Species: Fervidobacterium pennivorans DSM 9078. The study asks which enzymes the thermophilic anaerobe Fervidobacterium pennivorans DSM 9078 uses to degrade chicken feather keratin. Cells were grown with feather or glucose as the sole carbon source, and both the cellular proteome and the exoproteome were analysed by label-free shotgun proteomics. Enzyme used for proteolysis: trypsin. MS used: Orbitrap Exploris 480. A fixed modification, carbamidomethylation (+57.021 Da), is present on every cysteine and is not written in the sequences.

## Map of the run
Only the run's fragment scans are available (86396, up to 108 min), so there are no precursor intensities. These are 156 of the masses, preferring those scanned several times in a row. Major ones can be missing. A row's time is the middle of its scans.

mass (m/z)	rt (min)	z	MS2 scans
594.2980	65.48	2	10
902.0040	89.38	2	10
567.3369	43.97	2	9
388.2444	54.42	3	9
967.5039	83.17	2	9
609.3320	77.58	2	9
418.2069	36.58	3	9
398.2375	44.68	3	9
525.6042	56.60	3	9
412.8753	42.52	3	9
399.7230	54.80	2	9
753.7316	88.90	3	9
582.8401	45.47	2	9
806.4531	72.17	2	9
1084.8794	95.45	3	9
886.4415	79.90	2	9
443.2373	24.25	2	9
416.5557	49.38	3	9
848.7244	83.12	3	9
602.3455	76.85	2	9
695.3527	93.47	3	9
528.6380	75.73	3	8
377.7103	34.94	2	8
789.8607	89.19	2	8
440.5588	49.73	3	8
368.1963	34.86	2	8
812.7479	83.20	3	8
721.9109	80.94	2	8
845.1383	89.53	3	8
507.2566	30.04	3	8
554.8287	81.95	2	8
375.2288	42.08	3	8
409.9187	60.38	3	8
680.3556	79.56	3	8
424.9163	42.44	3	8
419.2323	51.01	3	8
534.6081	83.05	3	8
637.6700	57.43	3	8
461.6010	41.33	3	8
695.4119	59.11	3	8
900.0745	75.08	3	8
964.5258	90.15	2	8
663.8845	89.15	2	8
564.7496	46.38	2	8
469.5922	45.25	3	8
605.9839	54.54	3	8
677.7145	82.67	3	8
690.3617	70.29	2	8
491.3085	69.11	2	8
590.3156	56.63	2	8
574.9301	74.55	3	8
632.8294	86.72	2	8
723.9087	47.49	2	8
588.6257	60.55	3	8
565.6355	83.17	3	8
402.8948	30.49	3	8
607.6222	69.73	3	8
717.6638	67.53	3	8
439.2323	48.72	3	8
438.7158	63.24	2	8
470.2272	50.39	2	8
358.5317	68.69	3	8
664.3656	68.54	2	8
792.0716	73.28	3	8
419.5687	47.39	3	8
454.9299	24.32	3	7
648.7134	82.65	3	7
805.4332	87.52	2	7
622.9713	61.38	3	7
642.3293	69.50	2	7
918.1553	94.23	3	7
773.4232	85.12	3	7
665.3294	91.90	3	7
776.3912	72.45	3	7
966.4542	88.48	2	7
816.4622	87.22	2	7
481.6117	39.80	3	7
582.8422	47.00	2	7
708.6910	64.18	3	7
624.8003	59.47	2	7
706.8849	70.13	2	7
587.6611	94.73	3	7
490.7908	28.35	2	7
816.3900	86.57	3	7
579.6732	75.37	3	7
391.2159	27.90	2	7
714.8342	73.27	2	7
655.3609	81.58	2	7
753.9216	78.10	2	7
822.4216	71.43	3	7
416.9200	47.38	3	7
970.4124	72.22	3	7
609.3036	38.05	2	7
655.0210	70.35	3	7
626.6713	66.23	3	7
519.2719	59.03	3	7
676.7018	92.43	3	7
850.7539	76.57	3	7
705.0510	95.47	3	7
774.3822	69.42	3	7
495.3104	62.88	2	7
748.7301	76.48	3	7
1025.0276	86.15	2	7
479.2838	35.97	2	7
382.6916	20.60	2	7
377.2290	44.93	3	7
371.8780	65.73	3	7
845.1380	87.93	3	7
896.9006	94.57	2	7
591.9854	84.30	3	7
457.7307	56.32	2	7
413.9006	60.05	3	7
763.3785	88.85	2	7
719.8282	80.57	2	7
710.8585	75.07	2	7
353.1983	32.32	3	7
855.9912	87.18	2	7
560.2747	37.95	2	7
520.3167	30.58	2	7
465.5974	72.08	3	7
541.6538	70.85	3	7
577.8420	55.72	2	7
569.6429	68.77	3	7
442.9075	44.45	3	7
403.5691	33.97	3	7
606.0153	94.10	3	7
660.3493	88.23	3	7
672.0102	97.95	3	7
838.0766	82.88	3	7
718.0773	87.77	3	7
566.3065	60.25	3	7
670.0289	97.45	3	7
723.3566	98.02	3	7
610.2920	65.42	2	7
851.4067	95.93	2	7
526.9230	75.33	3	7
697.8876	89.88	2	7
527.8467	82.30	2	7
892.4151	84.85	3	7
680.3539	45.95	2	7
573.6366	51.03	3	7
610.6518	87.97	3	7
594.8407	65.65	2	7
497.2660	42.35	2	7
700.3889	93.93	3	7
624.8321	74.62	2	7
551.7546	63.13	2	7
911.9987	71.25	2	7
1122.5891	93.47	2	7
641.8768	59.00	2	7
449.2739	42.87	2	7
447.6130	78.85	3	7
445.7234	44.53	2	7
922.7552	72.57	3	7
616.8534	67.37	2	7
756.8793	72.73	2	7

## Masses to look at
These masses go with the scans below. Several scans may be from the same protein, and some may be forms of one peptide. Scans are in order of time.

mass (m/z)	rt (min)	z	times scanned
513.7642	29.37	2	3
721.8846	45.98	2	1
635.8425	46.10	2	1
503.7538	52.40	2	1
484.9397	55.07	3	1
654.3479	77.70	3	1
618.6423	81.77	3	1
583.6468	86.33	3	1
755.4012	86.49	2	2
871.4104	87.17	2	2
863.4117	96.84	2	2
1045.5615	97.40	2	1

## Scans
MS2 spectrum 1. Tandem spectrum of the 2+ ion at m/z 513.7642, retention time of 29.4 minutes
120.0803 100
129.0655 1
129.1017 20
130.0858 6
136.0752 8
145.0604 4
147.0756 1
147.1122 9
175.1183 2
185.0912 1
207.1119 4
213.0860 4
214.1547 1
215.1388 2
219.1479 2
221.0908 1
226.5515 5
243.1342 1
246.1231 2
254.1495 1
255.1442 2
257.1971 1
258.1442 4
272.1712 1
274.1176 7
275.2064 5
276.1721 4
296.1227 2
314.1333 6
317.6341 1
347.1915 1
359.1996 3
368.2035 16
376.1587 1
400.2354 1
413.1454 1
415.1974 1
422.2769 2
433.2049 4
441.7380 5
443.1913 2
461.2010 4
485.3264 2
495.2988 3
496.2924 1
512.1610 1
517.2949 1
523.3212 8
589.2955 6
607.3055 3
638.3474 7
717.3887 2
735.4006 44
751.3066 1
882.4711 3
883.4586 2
Best hit: GSFPDTFKK (confidence 99%)
Ion assignments:
- y1, 147.1122
- y2, 275.2064
- y3, 422.2769
- y4, 523.3212
- y5, 638.3474
- y6, 735.4006
- y6++, 368.2035
- y7, 882.4711
- y7++, 441.7380
- b2, 145.0604
- y1-H2O, 129.1017
- y1-NH3, 130.0858
- y2-H2O, 257.1971
- y6-H2O, 717.3887
- y6-H2O++, 359.1996
- b3-H2O, 274.1176
- internal PD-CO, 185.0912
- internal PD, 213.0860
- internal FK, 276.1721
- internal PDT-H2O, 296.1227
- internal PDT, 314.1333
- internal FPDT, 461.2010
- internal PDTFK, 589.2955
- imm. F, 120.0803

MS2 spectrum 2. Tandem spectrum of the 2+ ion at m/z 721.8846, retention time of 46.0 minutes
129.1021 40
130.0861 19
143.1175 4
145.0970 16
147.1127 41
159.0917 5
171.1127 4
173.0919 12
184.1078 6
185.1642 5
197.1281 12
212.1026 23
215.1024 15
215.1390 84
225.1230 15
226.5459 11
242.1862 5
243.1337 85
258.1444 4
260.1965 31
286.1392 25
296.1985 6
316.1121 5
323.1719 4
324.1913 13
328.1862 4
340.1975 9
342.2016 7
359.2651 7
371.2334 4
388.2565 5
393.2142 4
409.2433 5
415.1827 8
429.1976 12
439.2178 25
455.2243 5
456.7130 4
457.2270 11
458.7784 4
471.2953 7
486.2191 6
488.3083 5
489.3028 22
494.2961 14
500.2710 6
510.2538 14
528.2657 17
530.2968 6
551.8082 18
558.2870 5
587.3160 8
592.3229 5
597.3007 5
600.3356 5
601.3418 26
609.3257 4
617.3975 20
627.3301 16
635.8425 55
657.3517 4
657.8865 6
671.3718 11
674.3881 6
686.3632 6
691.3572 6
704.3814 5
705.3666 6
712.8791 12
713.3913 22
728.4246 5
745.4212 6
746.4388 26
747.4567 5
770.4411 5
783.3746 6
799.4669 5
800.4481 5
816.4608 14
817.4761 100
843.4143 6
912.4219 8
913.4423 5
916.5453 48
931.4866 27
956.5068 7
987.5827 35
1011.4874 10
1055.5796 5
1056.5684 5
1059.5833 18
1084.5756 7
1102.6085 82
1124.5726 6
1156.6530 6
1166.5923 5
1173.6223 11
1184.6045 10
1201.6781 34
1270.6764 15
Best hit: ATPNKDAAWEVLK (confidence 99%)
Ion assignments:
- y1, 147.1127
- y2, 260.1965
- y3, 359.2651
- y4, 488.3083
- y5, 674.3881
- y6, 745.4212
- y7, 816.4608
- y8, 931.4866
- y9, 1059.5833
- y9++, 530.2968
- y10, 1173.6223
- y10++, 587.3160
- y11, 1270.6764
- y11++, 635.8425
- y12++, 686.3632
- b2, 173.0919
- y1-H2O, 129.1021
- y1-NH3, 130.0861
- y2-H2O, 242.1862
- y11-NH3++, 627.3301
- a2, 145.0970
- parent-H2O++, 712.8791
- internal EVL-H2O, 324.1913
- internal PNK, 340.1975
- internal EVL, 342.2016
- internal PNKD, 455.2243
- internal PNKDAA, 597.3007
- imm. W, 159.0917

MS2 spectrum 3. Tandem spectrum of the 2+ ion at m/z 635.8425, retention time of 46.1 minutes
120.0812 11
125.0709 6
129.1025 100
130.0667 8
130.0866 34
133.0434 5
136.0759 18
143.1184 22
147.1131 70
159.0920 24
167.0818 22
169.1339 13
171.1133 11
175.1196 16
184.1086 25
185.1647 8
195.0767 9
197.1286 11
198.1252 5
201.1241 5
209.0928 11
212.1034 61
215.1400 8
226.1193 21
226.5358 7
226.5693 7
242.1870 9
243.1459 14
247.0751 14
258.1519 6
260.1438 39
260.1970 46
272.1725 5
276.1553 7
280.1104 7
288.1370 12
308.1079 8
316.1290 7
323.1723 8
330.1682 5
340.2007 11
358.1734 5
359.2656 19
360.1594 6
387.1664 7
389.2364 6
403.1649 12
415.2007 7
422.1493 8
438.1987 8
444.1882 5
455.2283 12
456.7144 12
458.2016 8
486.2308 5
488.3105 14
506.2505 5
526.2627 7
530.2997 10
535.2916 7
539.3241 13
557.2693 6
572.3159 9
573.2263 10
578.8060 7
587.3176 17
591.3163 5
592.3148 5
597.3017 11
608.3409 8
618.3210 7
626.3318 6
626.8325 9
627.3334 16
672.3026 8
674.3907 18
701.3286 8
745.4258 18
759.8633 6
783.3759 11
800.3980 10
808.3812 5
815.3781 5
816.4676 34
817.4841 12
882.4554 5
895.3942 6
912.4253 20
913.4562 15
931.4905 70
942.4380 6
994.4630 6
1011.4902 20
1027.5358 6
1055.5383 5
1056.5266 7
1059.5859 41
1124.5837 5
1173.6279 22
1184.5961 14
Relative to scan 2, this peptide measures about 172.08 Da lighter. The peaks in common include that scan's y5, y6, y7, y8, y9, y9++, y10 and y10++.
Best hit: PNKDAAWEVLK (confidence 99%)
Ion assignments:
- y1, 147.1131
- y2, 260.1970
- y3, 359.2656
- y4, 488.3105
- y5, 674.3907
- y6, 745.4258
- y7, 816.4676
- y8, 931.4905
- y9, 1059.5859
- y9++, 530.2997
- y10, 1173.6279
- y10++, 587.3176
- b2, 212.1034
- b3, 340.2007
- b4, 455.2283
- b5, 526.2627
- b6, 597.3017
- b7, 783.3759
- b8, 912.4253
- b8++, 456.7144
- b9, 1011.4902
- b9++, 506.2505
- b10, 1124.5837
- y1-H2O, 129.1025
- y1-NH3, 130.0866
- y2-H2O, 242.1870
- y10-NH3++, 578.8060
- b2-NH3, 195.0767
- b3-NH3, 323.1723
- b4-NH3, 438.1987
- b8-NH3, 895.3942
- b9-NH3, 994.4630
- a2, 184.1086
- parent-H2O++, 626.8325
- parent-NH3++, 627.3334
- internal NK, 243.1459
- internal WE-CO, 288.1370
- internal WE, 316.1290
- internal NKD, 358.1734
- internal AWE, 387.1664
- internal WEV, 415.2007
- internal DAAW, 444.1882
- internal AAWE, 458.2016
- imm. W, 159.0920

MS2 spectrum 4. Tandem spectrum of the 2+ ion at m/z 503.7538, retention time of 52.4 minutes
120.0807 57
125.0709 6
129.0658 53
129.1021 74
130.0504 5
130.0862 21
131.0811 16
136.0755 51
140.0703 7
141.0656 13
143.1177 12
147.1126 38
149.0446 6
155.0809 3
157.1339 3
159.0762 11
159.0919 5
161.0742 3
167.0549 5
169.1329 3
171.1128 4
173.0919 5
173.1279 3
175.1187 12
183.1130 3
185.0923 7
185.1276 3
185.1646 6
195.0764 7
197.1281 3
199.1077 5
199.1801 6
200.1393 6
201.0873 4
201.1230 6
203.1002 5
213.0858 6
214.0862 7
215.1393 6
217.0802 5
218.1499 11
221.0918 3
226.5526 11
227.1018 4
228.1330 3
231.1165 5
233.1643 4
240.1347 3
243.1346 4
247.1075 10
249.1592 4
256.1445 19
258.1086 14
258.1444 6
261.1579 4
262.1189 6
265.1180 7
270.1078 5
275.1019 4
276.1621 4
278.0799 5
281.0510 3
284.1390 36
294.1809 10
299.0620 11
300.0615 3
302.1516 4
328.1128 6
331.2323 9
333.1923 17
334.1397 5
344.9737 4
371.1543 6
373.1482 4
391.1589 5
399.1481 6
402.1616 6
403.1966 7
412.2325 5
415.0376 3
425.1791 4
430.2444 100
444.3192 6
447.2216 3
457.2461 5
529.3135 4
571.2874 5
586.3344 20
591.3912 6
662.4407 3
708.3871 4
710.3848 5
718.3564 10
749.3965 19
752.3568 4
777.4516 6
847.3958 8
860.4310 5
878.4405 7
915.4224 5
Best hit: GAEYGVPWK (confidence 99%)
Ion assignments:
- y1, 147.1126
- y2, 333.1923
- y3, 430.2444
- y4, 529.3135
- y5, 586.3344
- y6, 749.3965
- y7, 878.4405
- b2, 129.0658
- b3, 258.1086
- y1-H2O, 129.1021
- y1-NH3, 130.0862
- y3-H2O, 412.2325
- y7-H2O, 860.4310
- imm. Y, 136.0755
- imm. W, 159.0919
Likely co-fragmented peptide: GTEFNYFK (2+, m/z 503.24): b2 159.0762, y2 294.1809, y3 457.2461, y4 571.2874, y5 718.3564, y6 847.3958

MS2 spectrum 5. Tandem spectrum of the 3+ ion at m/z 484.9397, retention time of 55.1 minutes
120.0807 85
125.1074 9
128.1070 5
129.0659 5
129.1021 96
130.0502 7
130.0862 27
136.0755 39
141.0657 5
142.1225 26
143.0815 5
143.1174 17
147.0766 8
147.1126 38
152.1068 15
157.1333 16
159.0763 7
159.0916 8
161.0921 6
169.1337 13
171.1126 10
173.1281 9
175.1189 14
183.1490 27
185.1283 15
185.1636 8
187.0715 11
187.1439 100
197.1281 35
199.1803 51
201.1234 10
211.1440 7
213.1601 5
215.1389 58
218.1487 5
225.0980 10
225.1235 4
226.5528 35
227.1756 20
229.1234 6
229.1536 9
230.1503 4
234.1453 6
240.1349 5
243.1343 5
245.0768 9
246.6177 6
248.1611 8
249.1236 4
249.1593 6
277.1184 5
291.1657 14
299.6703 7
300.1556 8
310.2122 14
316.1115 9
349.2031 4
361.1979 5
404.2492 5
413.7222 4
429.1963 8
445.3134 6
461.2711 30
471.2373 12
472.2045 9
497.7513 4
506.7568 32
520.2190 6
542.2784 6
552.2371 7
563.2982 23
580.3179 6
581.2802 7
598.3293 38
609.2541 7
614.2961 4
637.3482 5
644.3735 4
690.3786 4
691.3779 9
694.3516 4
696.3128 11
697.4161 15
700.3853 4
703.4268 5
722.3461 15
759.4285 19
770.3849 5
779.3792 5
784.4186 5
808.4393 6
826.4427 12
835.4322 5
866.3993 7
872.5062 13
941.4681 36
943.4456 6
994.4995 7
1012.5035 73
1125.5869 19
Best hit: LTIIADEVHGIGSK (confidence 99%)
Ion assignments:
- y1, 147.1126
- y2, 234.1453
- y3, 291.1657
- y4, 404.2492
- y5, 461.2711
- y6, 598.3293
- y6++, 299.6703
- y7++, 349.2031
- y8, 826.4427
- y8++, 413.7222
- y9, 941.4681
- y9++, 471.2373
- y10, 1012.5035
- y10++, 506.7568
- y11, 1125.5869
- y11++, 563.2982
- b2, 215.1389
- y1-H2O, 129.1021
- y1-NH3, 130.0862
- y6-H2O, 580.3179
- y10-H2O, 994.4995
- y10-H2O++, 497.7513
- b2-H2O, 197.1281
- b3-H2O, 310.2122
- a2, 187.1439
- internal GI-CO, 143.1174
- internal IA-CO, 157.1333
- internal AD-CO, 159.0763
- internal GI, 171.1126
- internal IA, 185.1283
- internal AD, 187.0715
- internal II-CO, 199.1803
- internal II, 227.1756
- internal DE, 245.0768
- internal IAD, 300.1556
- internal ADE, 316.1115
- internal IADE, 429.1963

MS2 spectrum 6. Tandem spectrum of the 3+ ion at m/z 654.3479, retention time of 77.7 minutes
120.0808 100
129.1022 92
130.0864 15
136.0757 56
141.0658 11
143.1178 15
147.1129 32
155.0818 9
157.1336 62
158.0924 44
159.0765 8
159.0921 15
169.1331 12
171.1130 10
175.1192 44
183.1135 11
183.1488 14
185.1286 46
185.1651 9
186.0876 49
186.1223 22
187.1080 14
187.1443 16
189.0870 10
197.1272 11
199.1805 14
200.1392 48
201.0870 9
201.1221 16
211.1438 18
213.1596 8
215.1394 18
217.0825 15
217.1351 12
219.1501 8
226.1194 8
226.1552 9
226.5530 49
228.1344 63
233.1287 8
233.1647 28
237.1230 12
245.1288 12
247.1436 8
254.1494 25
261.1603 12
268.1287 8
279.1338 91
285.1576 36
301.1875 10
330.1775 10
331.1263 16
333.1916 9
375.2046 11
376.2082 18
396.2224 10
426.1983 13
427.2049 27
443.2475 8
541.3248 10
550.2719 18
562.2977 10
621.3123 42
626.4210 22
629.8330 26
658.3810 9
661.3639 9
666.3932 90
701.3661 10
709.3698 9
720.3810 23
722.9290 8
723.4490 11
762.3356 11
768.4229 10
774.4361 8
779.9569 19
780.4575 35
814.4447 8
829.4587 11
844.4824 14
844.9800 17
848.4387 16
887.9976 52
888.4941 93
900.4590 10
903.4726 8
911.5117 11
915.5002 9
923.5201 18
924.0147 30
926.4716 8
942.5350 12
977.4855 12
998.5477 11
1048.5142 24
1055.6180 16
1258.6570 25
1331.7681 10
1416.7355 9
Best hit: NAVFISAPYSHLVTQWK (confidence 99%)
Ion assignments:
- y1, 147.1129
- y2, 333.1916
- y4, 562.2977
- y5, 661.3639
- y7, 911.5117
- y8, 998.5477
- y10, 1258.6570
- y10++, 629.8330
- y12, 1416.7355
- b2, 186.0876
- b3, 285.1576
- y1-H2O, 129.1022
- y1-NH3, 130.0864
- y10-NH3++, 621.3123
- b3-NH3, 268.1287
- a2, 158.0924
- imm. F, 120.0808
- imm. Y, 136.0757
- imm. W, 159.0921

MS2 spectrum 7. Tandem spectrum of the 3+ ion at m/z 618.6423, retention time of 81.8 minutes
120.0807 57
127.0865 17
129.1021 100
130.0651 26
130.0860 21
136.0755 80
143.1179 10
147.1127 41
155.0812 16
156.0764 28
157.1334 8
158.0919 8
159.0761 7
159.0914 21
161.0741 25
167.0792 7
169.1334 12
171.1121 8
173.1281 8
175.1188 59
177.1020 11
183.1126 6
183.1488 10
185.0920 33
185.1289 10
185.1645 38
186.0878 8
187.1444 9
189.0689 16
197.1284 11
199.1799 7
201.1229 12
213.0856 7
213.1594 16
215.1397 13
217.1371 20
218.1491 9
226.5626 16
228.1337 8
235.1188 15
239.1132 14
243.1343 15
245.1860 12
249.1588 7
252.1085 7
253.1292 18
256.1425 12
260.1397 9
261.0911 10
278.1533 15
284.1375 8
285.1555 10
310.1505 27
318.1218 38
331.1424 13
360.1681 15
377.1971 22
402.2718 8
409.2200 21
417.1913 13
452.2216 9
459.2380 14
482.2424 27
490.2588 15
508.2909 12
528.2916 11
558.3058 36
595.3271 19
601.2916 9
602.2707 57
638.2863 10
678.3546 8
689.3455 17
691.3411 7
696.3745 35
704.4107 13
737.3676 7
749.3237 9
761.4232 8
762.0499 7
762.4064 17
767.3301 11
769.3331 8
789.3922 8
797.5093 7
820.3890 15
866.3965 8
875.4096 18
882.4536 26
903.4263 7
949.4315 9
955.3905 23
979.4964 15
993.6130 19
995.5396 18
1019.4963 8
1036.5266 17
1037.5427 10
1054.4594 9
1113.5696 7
Best hit: KCAVVMEGPWTIGFMK (confidence 99%)
Ion assignments:
- y1, 147.1127
- y2, 278.1533
- y4, 482.2424
- y5, 595.3271
- y6, 696.3745
- y7, 882.4536
- y8++, 490.2588
- y9, 1036.5266
- b3, 360.1681
- b4, 459.2380
- b5, 558.3058
- b6, 689.3455
- b8, 875.4096
- y1-H2O, 129.1021
- y1-NH3, 130.0860
- y9-NH3, 1019.4963
- internal CAV, 331.1424
- imm. F, 120.0807
- imm. W, 159.0914

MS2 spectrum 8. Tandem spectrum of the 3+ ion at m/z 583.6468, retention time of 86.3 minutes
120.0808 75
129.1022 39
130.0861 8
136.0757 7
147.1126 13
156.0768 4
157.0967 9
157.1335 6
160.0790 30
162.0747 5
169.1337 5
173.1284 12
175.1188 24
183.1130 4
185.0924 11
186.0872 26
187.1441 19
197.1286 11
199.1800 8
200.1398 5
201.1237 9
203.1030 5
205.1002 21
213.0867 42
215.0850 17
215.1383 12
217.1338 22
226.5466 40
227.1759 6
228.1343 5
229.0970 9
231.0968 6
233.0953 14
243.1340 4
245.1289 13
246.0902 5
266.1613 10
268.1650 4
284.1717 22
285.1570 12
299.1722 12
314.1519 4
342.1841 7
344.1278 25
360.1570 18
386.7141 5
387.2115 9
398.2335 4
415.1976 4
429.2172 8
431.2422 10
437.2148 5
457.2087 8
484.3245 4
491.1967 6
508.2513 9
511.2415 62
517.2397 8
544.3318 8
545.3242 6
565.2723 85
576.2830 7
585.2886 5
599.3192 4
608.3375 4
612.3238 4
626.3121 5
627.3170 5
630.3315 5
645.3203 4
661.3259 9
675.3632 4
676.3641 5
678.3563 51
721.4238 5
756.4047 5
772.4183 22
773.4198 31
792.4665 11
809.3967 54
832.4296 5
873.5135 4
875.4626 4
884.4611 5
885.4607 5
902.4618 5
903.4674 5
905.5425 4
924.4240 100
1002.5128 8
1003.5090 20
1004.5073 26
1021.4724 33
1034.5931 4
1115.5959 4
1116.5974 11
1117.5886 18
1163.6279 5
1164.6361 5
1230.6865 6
Best hit: MNNLIEEIALDKFAK (confidence 90%)
Ion assignments:
- y1, 147.1126
- y3++, 183.1130
- y5, 608.3375
- y6, 721.4238
- y7, 792.4665
- y8, 905.5425
- y9, 1034.5931
- y10, 1163.6279
- b2, 246.0902
- y1-H2O, 129.1022
- y1-NH3, 130.0861
- y2-H2O, 200.1398
- y2-NH3, 201.1237
- imm. F, 120.0808
- y10 iso1, 1164.6361
Likely co-fragmented peptide: MTVGQILTEPMLFHK (3+, m/z 582.31): b2 233.0953, y2 284.1717, y3 431.2422, b5 517.2397, b6 630.3315, y5 675.3632, y6 772.4183, y8 1002.5128, y9 1115.5959

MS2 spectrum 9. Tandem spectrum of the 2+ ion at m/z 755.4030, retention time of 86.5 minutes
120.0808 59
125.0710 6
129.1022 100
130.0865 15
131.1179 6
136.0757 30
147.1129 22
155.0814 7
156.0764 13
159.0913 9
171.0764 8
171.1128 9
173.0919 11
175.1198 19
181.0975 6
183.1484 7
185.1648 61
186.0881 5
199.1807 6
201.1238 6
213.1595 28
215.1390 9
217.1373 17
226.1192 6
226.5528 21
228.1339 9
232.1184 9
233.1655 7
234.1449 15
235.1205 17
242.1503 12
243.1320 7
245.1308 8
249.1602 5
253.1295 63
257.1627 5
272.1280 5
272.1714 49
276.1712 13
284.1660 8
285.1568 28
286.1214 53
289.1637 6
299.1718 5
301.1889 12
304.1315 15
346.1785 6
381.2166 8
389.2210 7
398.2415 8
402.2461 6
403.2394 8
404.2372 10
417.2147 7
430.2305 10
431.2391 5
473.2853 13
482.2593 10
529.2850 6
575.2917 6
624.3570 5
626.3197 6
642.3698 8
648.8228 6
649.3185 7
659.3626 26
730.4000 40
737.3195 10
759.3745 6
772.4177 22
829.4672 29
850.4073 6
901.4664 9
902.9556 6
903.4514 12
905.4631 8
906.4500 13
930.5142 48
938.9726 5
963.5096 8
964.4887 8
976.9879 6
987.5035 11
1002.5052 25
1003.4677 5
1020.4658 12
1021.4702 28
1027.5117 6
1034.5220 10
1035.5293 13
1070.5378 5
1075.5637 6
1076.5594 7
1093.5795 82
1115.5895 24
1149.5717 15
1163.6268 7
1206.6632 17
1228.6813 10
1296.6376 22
Best hit: ATMIYTVAWAINR (confidence 90%)
Ion assignments:
- y1, 175.1198
- y2, 289.1637
- y3, 402.2461
- y4, 473.2853
- y5, 659.3626
- y6, 730.4000
- y7, 829.4672
- y8, 930.5142
- y9, 1093.5795
- y10, 1206.6632
- b2, 173.0919
- b3, 304.1315
- b4, 417.2147
- y9-H2O, 1075.5637
- y9-NH3, 1076.5594
- b2-H2O, 155.0814
- b3-H2O, 286.1214
- a4, 389.2210
- internal AIN, 299.1718
- internal TMI, 346.1785
- imm. Y, 136.0757
- imm. W, 159.0913

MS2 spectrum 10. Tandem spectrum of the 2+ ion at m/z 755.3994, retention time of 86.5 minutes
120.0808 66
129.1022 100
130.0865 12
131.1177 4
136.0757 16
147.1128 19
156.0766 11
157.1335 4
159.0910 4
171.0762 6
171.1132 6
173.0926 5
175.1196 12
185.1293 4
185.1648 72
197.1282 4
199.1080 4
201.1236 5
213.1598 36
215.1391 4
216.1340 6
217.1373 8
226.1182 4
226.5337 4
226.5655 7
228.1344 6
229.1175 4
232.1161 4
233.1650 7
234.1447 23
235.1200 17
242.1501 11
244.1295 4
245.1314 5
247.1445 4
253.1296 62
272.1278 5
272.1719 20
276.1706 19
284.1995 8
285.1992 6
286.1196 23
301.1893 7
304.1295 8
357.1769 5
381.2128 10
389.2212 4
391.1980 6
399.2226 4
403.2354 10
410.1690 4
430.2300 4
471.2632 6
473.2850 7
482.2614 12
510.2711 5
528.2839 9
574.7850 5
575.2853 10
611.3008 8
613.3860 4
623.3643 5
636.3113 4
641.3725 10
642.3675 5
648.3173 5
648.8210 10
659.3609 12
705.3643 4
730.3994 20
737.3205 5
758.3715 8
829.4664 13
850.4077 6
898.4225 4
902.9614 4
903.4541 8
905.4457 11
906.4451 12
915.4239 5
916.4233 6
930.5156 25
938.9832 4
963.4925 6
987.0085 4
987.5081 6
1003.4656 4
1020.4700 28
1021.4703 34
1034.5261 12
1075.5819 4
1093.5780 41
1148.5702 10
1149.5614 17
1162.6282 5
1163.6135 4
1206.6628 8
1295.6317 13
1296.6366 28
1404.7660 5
The same precursor as scan 9 and at about the same time. Shared peaks include that scan's y1, y4, y5, y6, y7, y8, y9 and y10.
Best hit: ATMIYTVAWAINR (confidence 99%)
Ion assignments:
- y1, 175.1196
- y4, 473.2850
- y5, 659.3609
- y6, 730.3994
- y7, 829.4664
- y8, 930.5156
- y9, 1093.5780
- y10, 1206.6628
- b2, 173.0926
- b3, 304.1295
- b3-H2O, 286.1196
- imm. Y, 136.0757
- imm. W, 159.0910

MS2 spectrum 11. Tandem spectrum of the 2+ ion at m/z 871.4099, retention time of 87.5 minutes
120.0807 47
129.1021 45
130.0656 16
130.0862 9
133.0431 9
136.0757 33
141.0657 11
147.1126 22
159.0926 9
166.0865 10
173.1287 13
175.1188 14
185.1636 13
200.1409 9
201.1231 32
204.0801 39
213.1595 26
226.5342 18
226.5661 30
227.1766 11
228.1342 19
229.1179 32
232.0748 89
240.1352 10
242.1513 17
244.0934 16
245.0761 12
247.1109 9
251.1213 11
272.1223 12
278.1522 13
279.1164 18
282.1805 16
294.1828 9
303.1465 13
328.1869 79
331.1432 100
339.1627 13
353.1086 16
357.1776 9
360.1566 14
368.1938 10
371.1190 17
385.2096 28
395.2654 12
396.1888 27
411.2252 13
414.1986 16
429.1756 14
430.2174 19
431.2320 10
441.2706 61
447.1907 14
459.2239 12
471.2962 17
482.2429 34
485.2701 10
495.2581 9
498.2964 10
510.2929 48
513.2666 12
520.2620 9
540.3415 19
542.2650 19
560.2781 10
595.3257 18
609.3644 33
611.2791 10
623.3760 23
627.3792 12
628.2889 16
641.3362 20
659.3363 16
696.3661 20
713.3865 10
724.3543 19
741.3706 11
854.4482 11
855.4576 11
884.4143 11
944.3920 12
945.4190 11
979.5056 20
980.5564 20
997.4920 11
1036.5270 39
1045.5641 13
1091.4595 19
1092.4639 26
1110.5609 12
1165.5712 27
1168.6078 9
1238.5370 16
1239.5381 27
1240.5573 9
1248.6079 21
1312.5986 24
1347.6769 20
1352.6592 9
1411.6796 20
Relative to scan 7, the neutral mass is about 112.10 Da lighter. Shared peaks include scan 7's y1, y2, y4, y5 and y9.
Best hit: CAVVM(ox)EGPWTIGFMK (confidence 99%)
Ion assignments:
- y1, 147.1126
- y2, 278.1522
- y4, 482.2429
- y5, 595.3257
- y8, 979.5056
- y9, 1036.5270
- y10, 1165.5712
- y11, 1312.5986
- y12, 1411.6796
- b2, 232.0748
- b3, 331.1432
- y1-H2O, 129.1021
- y1-NH3, 130.0862
- y11-CH4SO, 1248.6079
- y12-CH4SO, 1347.6769
- a1, 133.0431
- a2, 204.0801
- a3, 303.1465
- imm. F, 120.0807
- imm. W, 159.0926

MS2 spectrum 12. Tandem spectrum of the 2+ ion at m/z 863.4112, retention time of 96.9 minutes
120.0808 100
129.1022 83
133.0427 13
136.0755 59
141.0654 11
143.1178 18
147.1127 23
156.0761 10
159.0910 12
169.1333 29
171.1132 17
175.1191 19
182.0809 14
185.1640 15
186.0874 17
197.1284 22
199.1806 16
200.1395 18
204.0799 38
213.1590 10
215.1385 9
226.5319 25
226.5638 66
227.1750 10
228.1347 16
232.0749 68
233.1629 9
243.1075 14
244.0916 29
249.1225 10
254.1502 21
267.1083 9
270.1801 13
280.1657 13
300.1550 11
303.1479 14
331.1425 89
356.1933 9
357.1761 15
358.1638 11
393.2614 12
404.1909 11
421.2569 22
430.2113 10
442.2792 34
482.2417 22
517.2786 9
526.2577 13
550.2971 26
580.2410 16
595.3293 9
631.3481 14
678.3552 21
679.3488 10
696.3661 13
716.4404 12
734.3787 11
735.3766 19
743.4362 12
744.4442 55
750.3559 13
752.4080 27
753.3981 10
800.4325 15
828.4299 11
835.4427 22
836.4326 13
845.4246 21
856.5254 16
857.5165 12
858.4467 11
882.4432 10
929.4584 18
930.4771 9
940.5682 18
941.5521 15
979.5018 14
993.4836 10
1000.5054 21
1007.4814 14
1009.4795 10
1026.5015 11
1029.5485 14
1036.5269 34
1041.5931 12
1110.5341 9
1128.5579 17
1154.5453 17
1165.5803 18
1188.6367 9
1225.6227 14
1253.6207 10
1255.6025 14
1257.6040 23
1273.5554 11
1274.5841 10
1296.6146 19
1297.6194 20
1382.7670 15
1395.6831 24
Relative to scan 11, the neutral mass is about 16.00 Da lighter. The peaks in common include scan 11's b2, b3, y1, y4, y5, y8, y9 and y10. Shifted by that mass: scan 11's y11 to 1296.6146, y12 to 1395.6831.
Best hit: CAVVMEGPWTIGFMK (confidence 99%)
Ion assignments:
- y1, 147.1127
- y4, 482.2417
- y5, 595.3293
- y6, 696.3661
- y7, 882.4432
- y8, 979.5018
- y9, 1036.5269
- y10, 1165.5803
- y11, 1296.6146
- y12, 1395.6831
- b2, 232.0749
- b3, 331.1425
- b4, 430.2113
- y1-H2O, 129.1022
- y6-H2O, 678.3552
- y6-NH3, 679.3488
- a1, 133.0427
- a2, 204.0799
- a3, 303.1479
- internal AVV, 270.1801
- imm. F, 120.0808
- imm. W, 159.0910
- y11 iso1, 1297.6194

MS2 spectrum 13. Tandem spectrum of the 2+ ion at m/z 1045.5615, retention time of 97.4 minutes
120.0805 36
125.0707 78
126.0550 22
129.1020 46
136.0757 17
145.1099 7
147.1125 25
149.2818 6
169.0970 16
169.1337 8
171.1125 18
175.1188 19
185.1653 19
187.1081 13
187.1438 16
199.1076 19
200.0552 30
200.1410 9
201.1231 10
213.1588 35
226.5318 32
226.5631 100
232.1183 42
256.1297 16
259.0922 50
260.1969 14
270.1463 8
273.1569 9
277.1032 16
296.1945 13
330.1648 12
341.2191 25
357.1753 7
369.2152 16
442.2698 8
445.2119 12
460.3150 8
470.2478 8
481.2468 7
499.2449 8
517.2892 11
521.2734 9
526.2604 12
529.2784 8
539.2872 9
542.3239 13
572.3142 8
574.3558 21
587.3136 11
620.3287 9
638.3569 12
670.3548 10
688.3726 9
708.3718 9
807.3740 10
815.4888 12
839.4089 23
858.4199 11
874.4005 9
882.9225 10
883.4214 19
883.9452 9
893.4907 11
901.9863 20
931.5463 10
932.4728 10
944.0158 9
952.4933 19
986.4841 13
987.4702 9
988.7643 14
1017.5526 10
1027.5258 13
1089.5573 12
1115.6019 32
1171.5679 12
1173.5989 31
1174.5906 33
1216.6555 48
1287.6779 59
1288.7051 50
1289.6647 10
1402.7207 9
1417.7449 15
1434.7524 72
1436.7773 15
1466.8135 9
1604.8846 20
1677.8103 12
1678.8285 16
Best hit: VSTPTGLFATANDQINSLLK (confidence 99%)
Ion assignments:
- y1, 147.1125
- y2, 260.1969
- y4, 460.3150
- y5, 574.3558
- y7, 815.4888
- y10, 1115.6019
- y11, 1216.6555
- y12, 1287.6779
- y13, 1434.7524
- y15, 1604.8846
- y17++, 901.9863
- y18++, 952.4933
- b2, 187.1081
- y1-H2O, 129.1020
- y9-NH3, 1027.5258
- y13-NH3, 1417.7449
- b2-H2O, 169.0970
- b3-H2O, 270.1463
- b7-H2O, 638.3569
- internal PTG, 256.1297
- internal DQI, 357.1753
- internal PTGL, 369.2152
- imm. F, 120.0805

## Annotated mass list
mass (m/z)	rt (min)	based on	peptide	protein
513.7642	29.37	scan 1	GSFPDTFKK	Carbohydrate ABC transporter substrate-binding protein, CUT1 family (H9UDR7)
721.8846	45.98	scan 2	ATPNKDAAWEVLK	Carbohydrate ABC transporter substrate-binding protein, CUT1 family (H9UDR7)
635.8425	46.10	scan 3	PNKDAAWEVLK	Carbohydrate ABC transporter substrate-binding protein, CUT1 family (H9UDR7)
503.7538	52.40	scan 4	GAEYGVPWK	Carbohydrate ABC transporter substrate-binding protein, CUT1 family (H9UDR7)
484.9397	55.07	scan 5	LTIIADEVHGIGSK	DNA phosphorothioation system restriction enzyme (H9UB05)
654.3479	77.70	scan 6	NAVFISAPYSHLVTQWK	DNA phosphorothioation system restriction enzyme (H9UB05)
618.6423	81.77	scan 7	KCAVVMEGPWTIGFMK	Carbohydrate ABC transporter substrate-binding protein, CUT1 family (H9UDR7)
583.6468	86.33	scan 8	MNNLIEEIALDKFAK	DNA phosphorothioation system restriction enzyme (H9UB05)
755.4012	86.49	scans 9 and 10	ATMIYTVAWAINR	Carbohydrate ABC transporter substrate-binding protein, CUT1 family (H9UDR7)
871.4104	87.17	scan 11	CAVVM(ox)EGPWTIGFMK	Carbohydrate ABC transporter substrate-binding protein, CUT1 family (H9UDR7)
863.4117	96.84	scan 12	CAVVMEGPWTIGFMK	Carbohydrate ABC transporter substrate-binding protein, CUT1 family (H9UDR7)
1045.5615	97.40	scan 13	VSTPTGLFATANDQINSLLK	Carbohydrate ABC transporter substrate-binding protein, CUT1 family (H9UDR7)

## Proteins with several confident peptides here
- Scans 1, 2, 3, 4, 7, 9, 10, 11, 12 and 13: 8 peptides of Carbohydrate ABC transporter substrate-binding protein, CUT1 family (Ferpe_1601, H9UDR7). These scans cover residues 252-276, 289-314 and 352-380 of its 408 residues.
- Scans 5, 6 and 8: 3 peptides of DNA phosphorothioation system restriction enzyme (Ferpe_0564, H9UB05). These scans cover residues 51-67 and 123-151 of its 451 residues.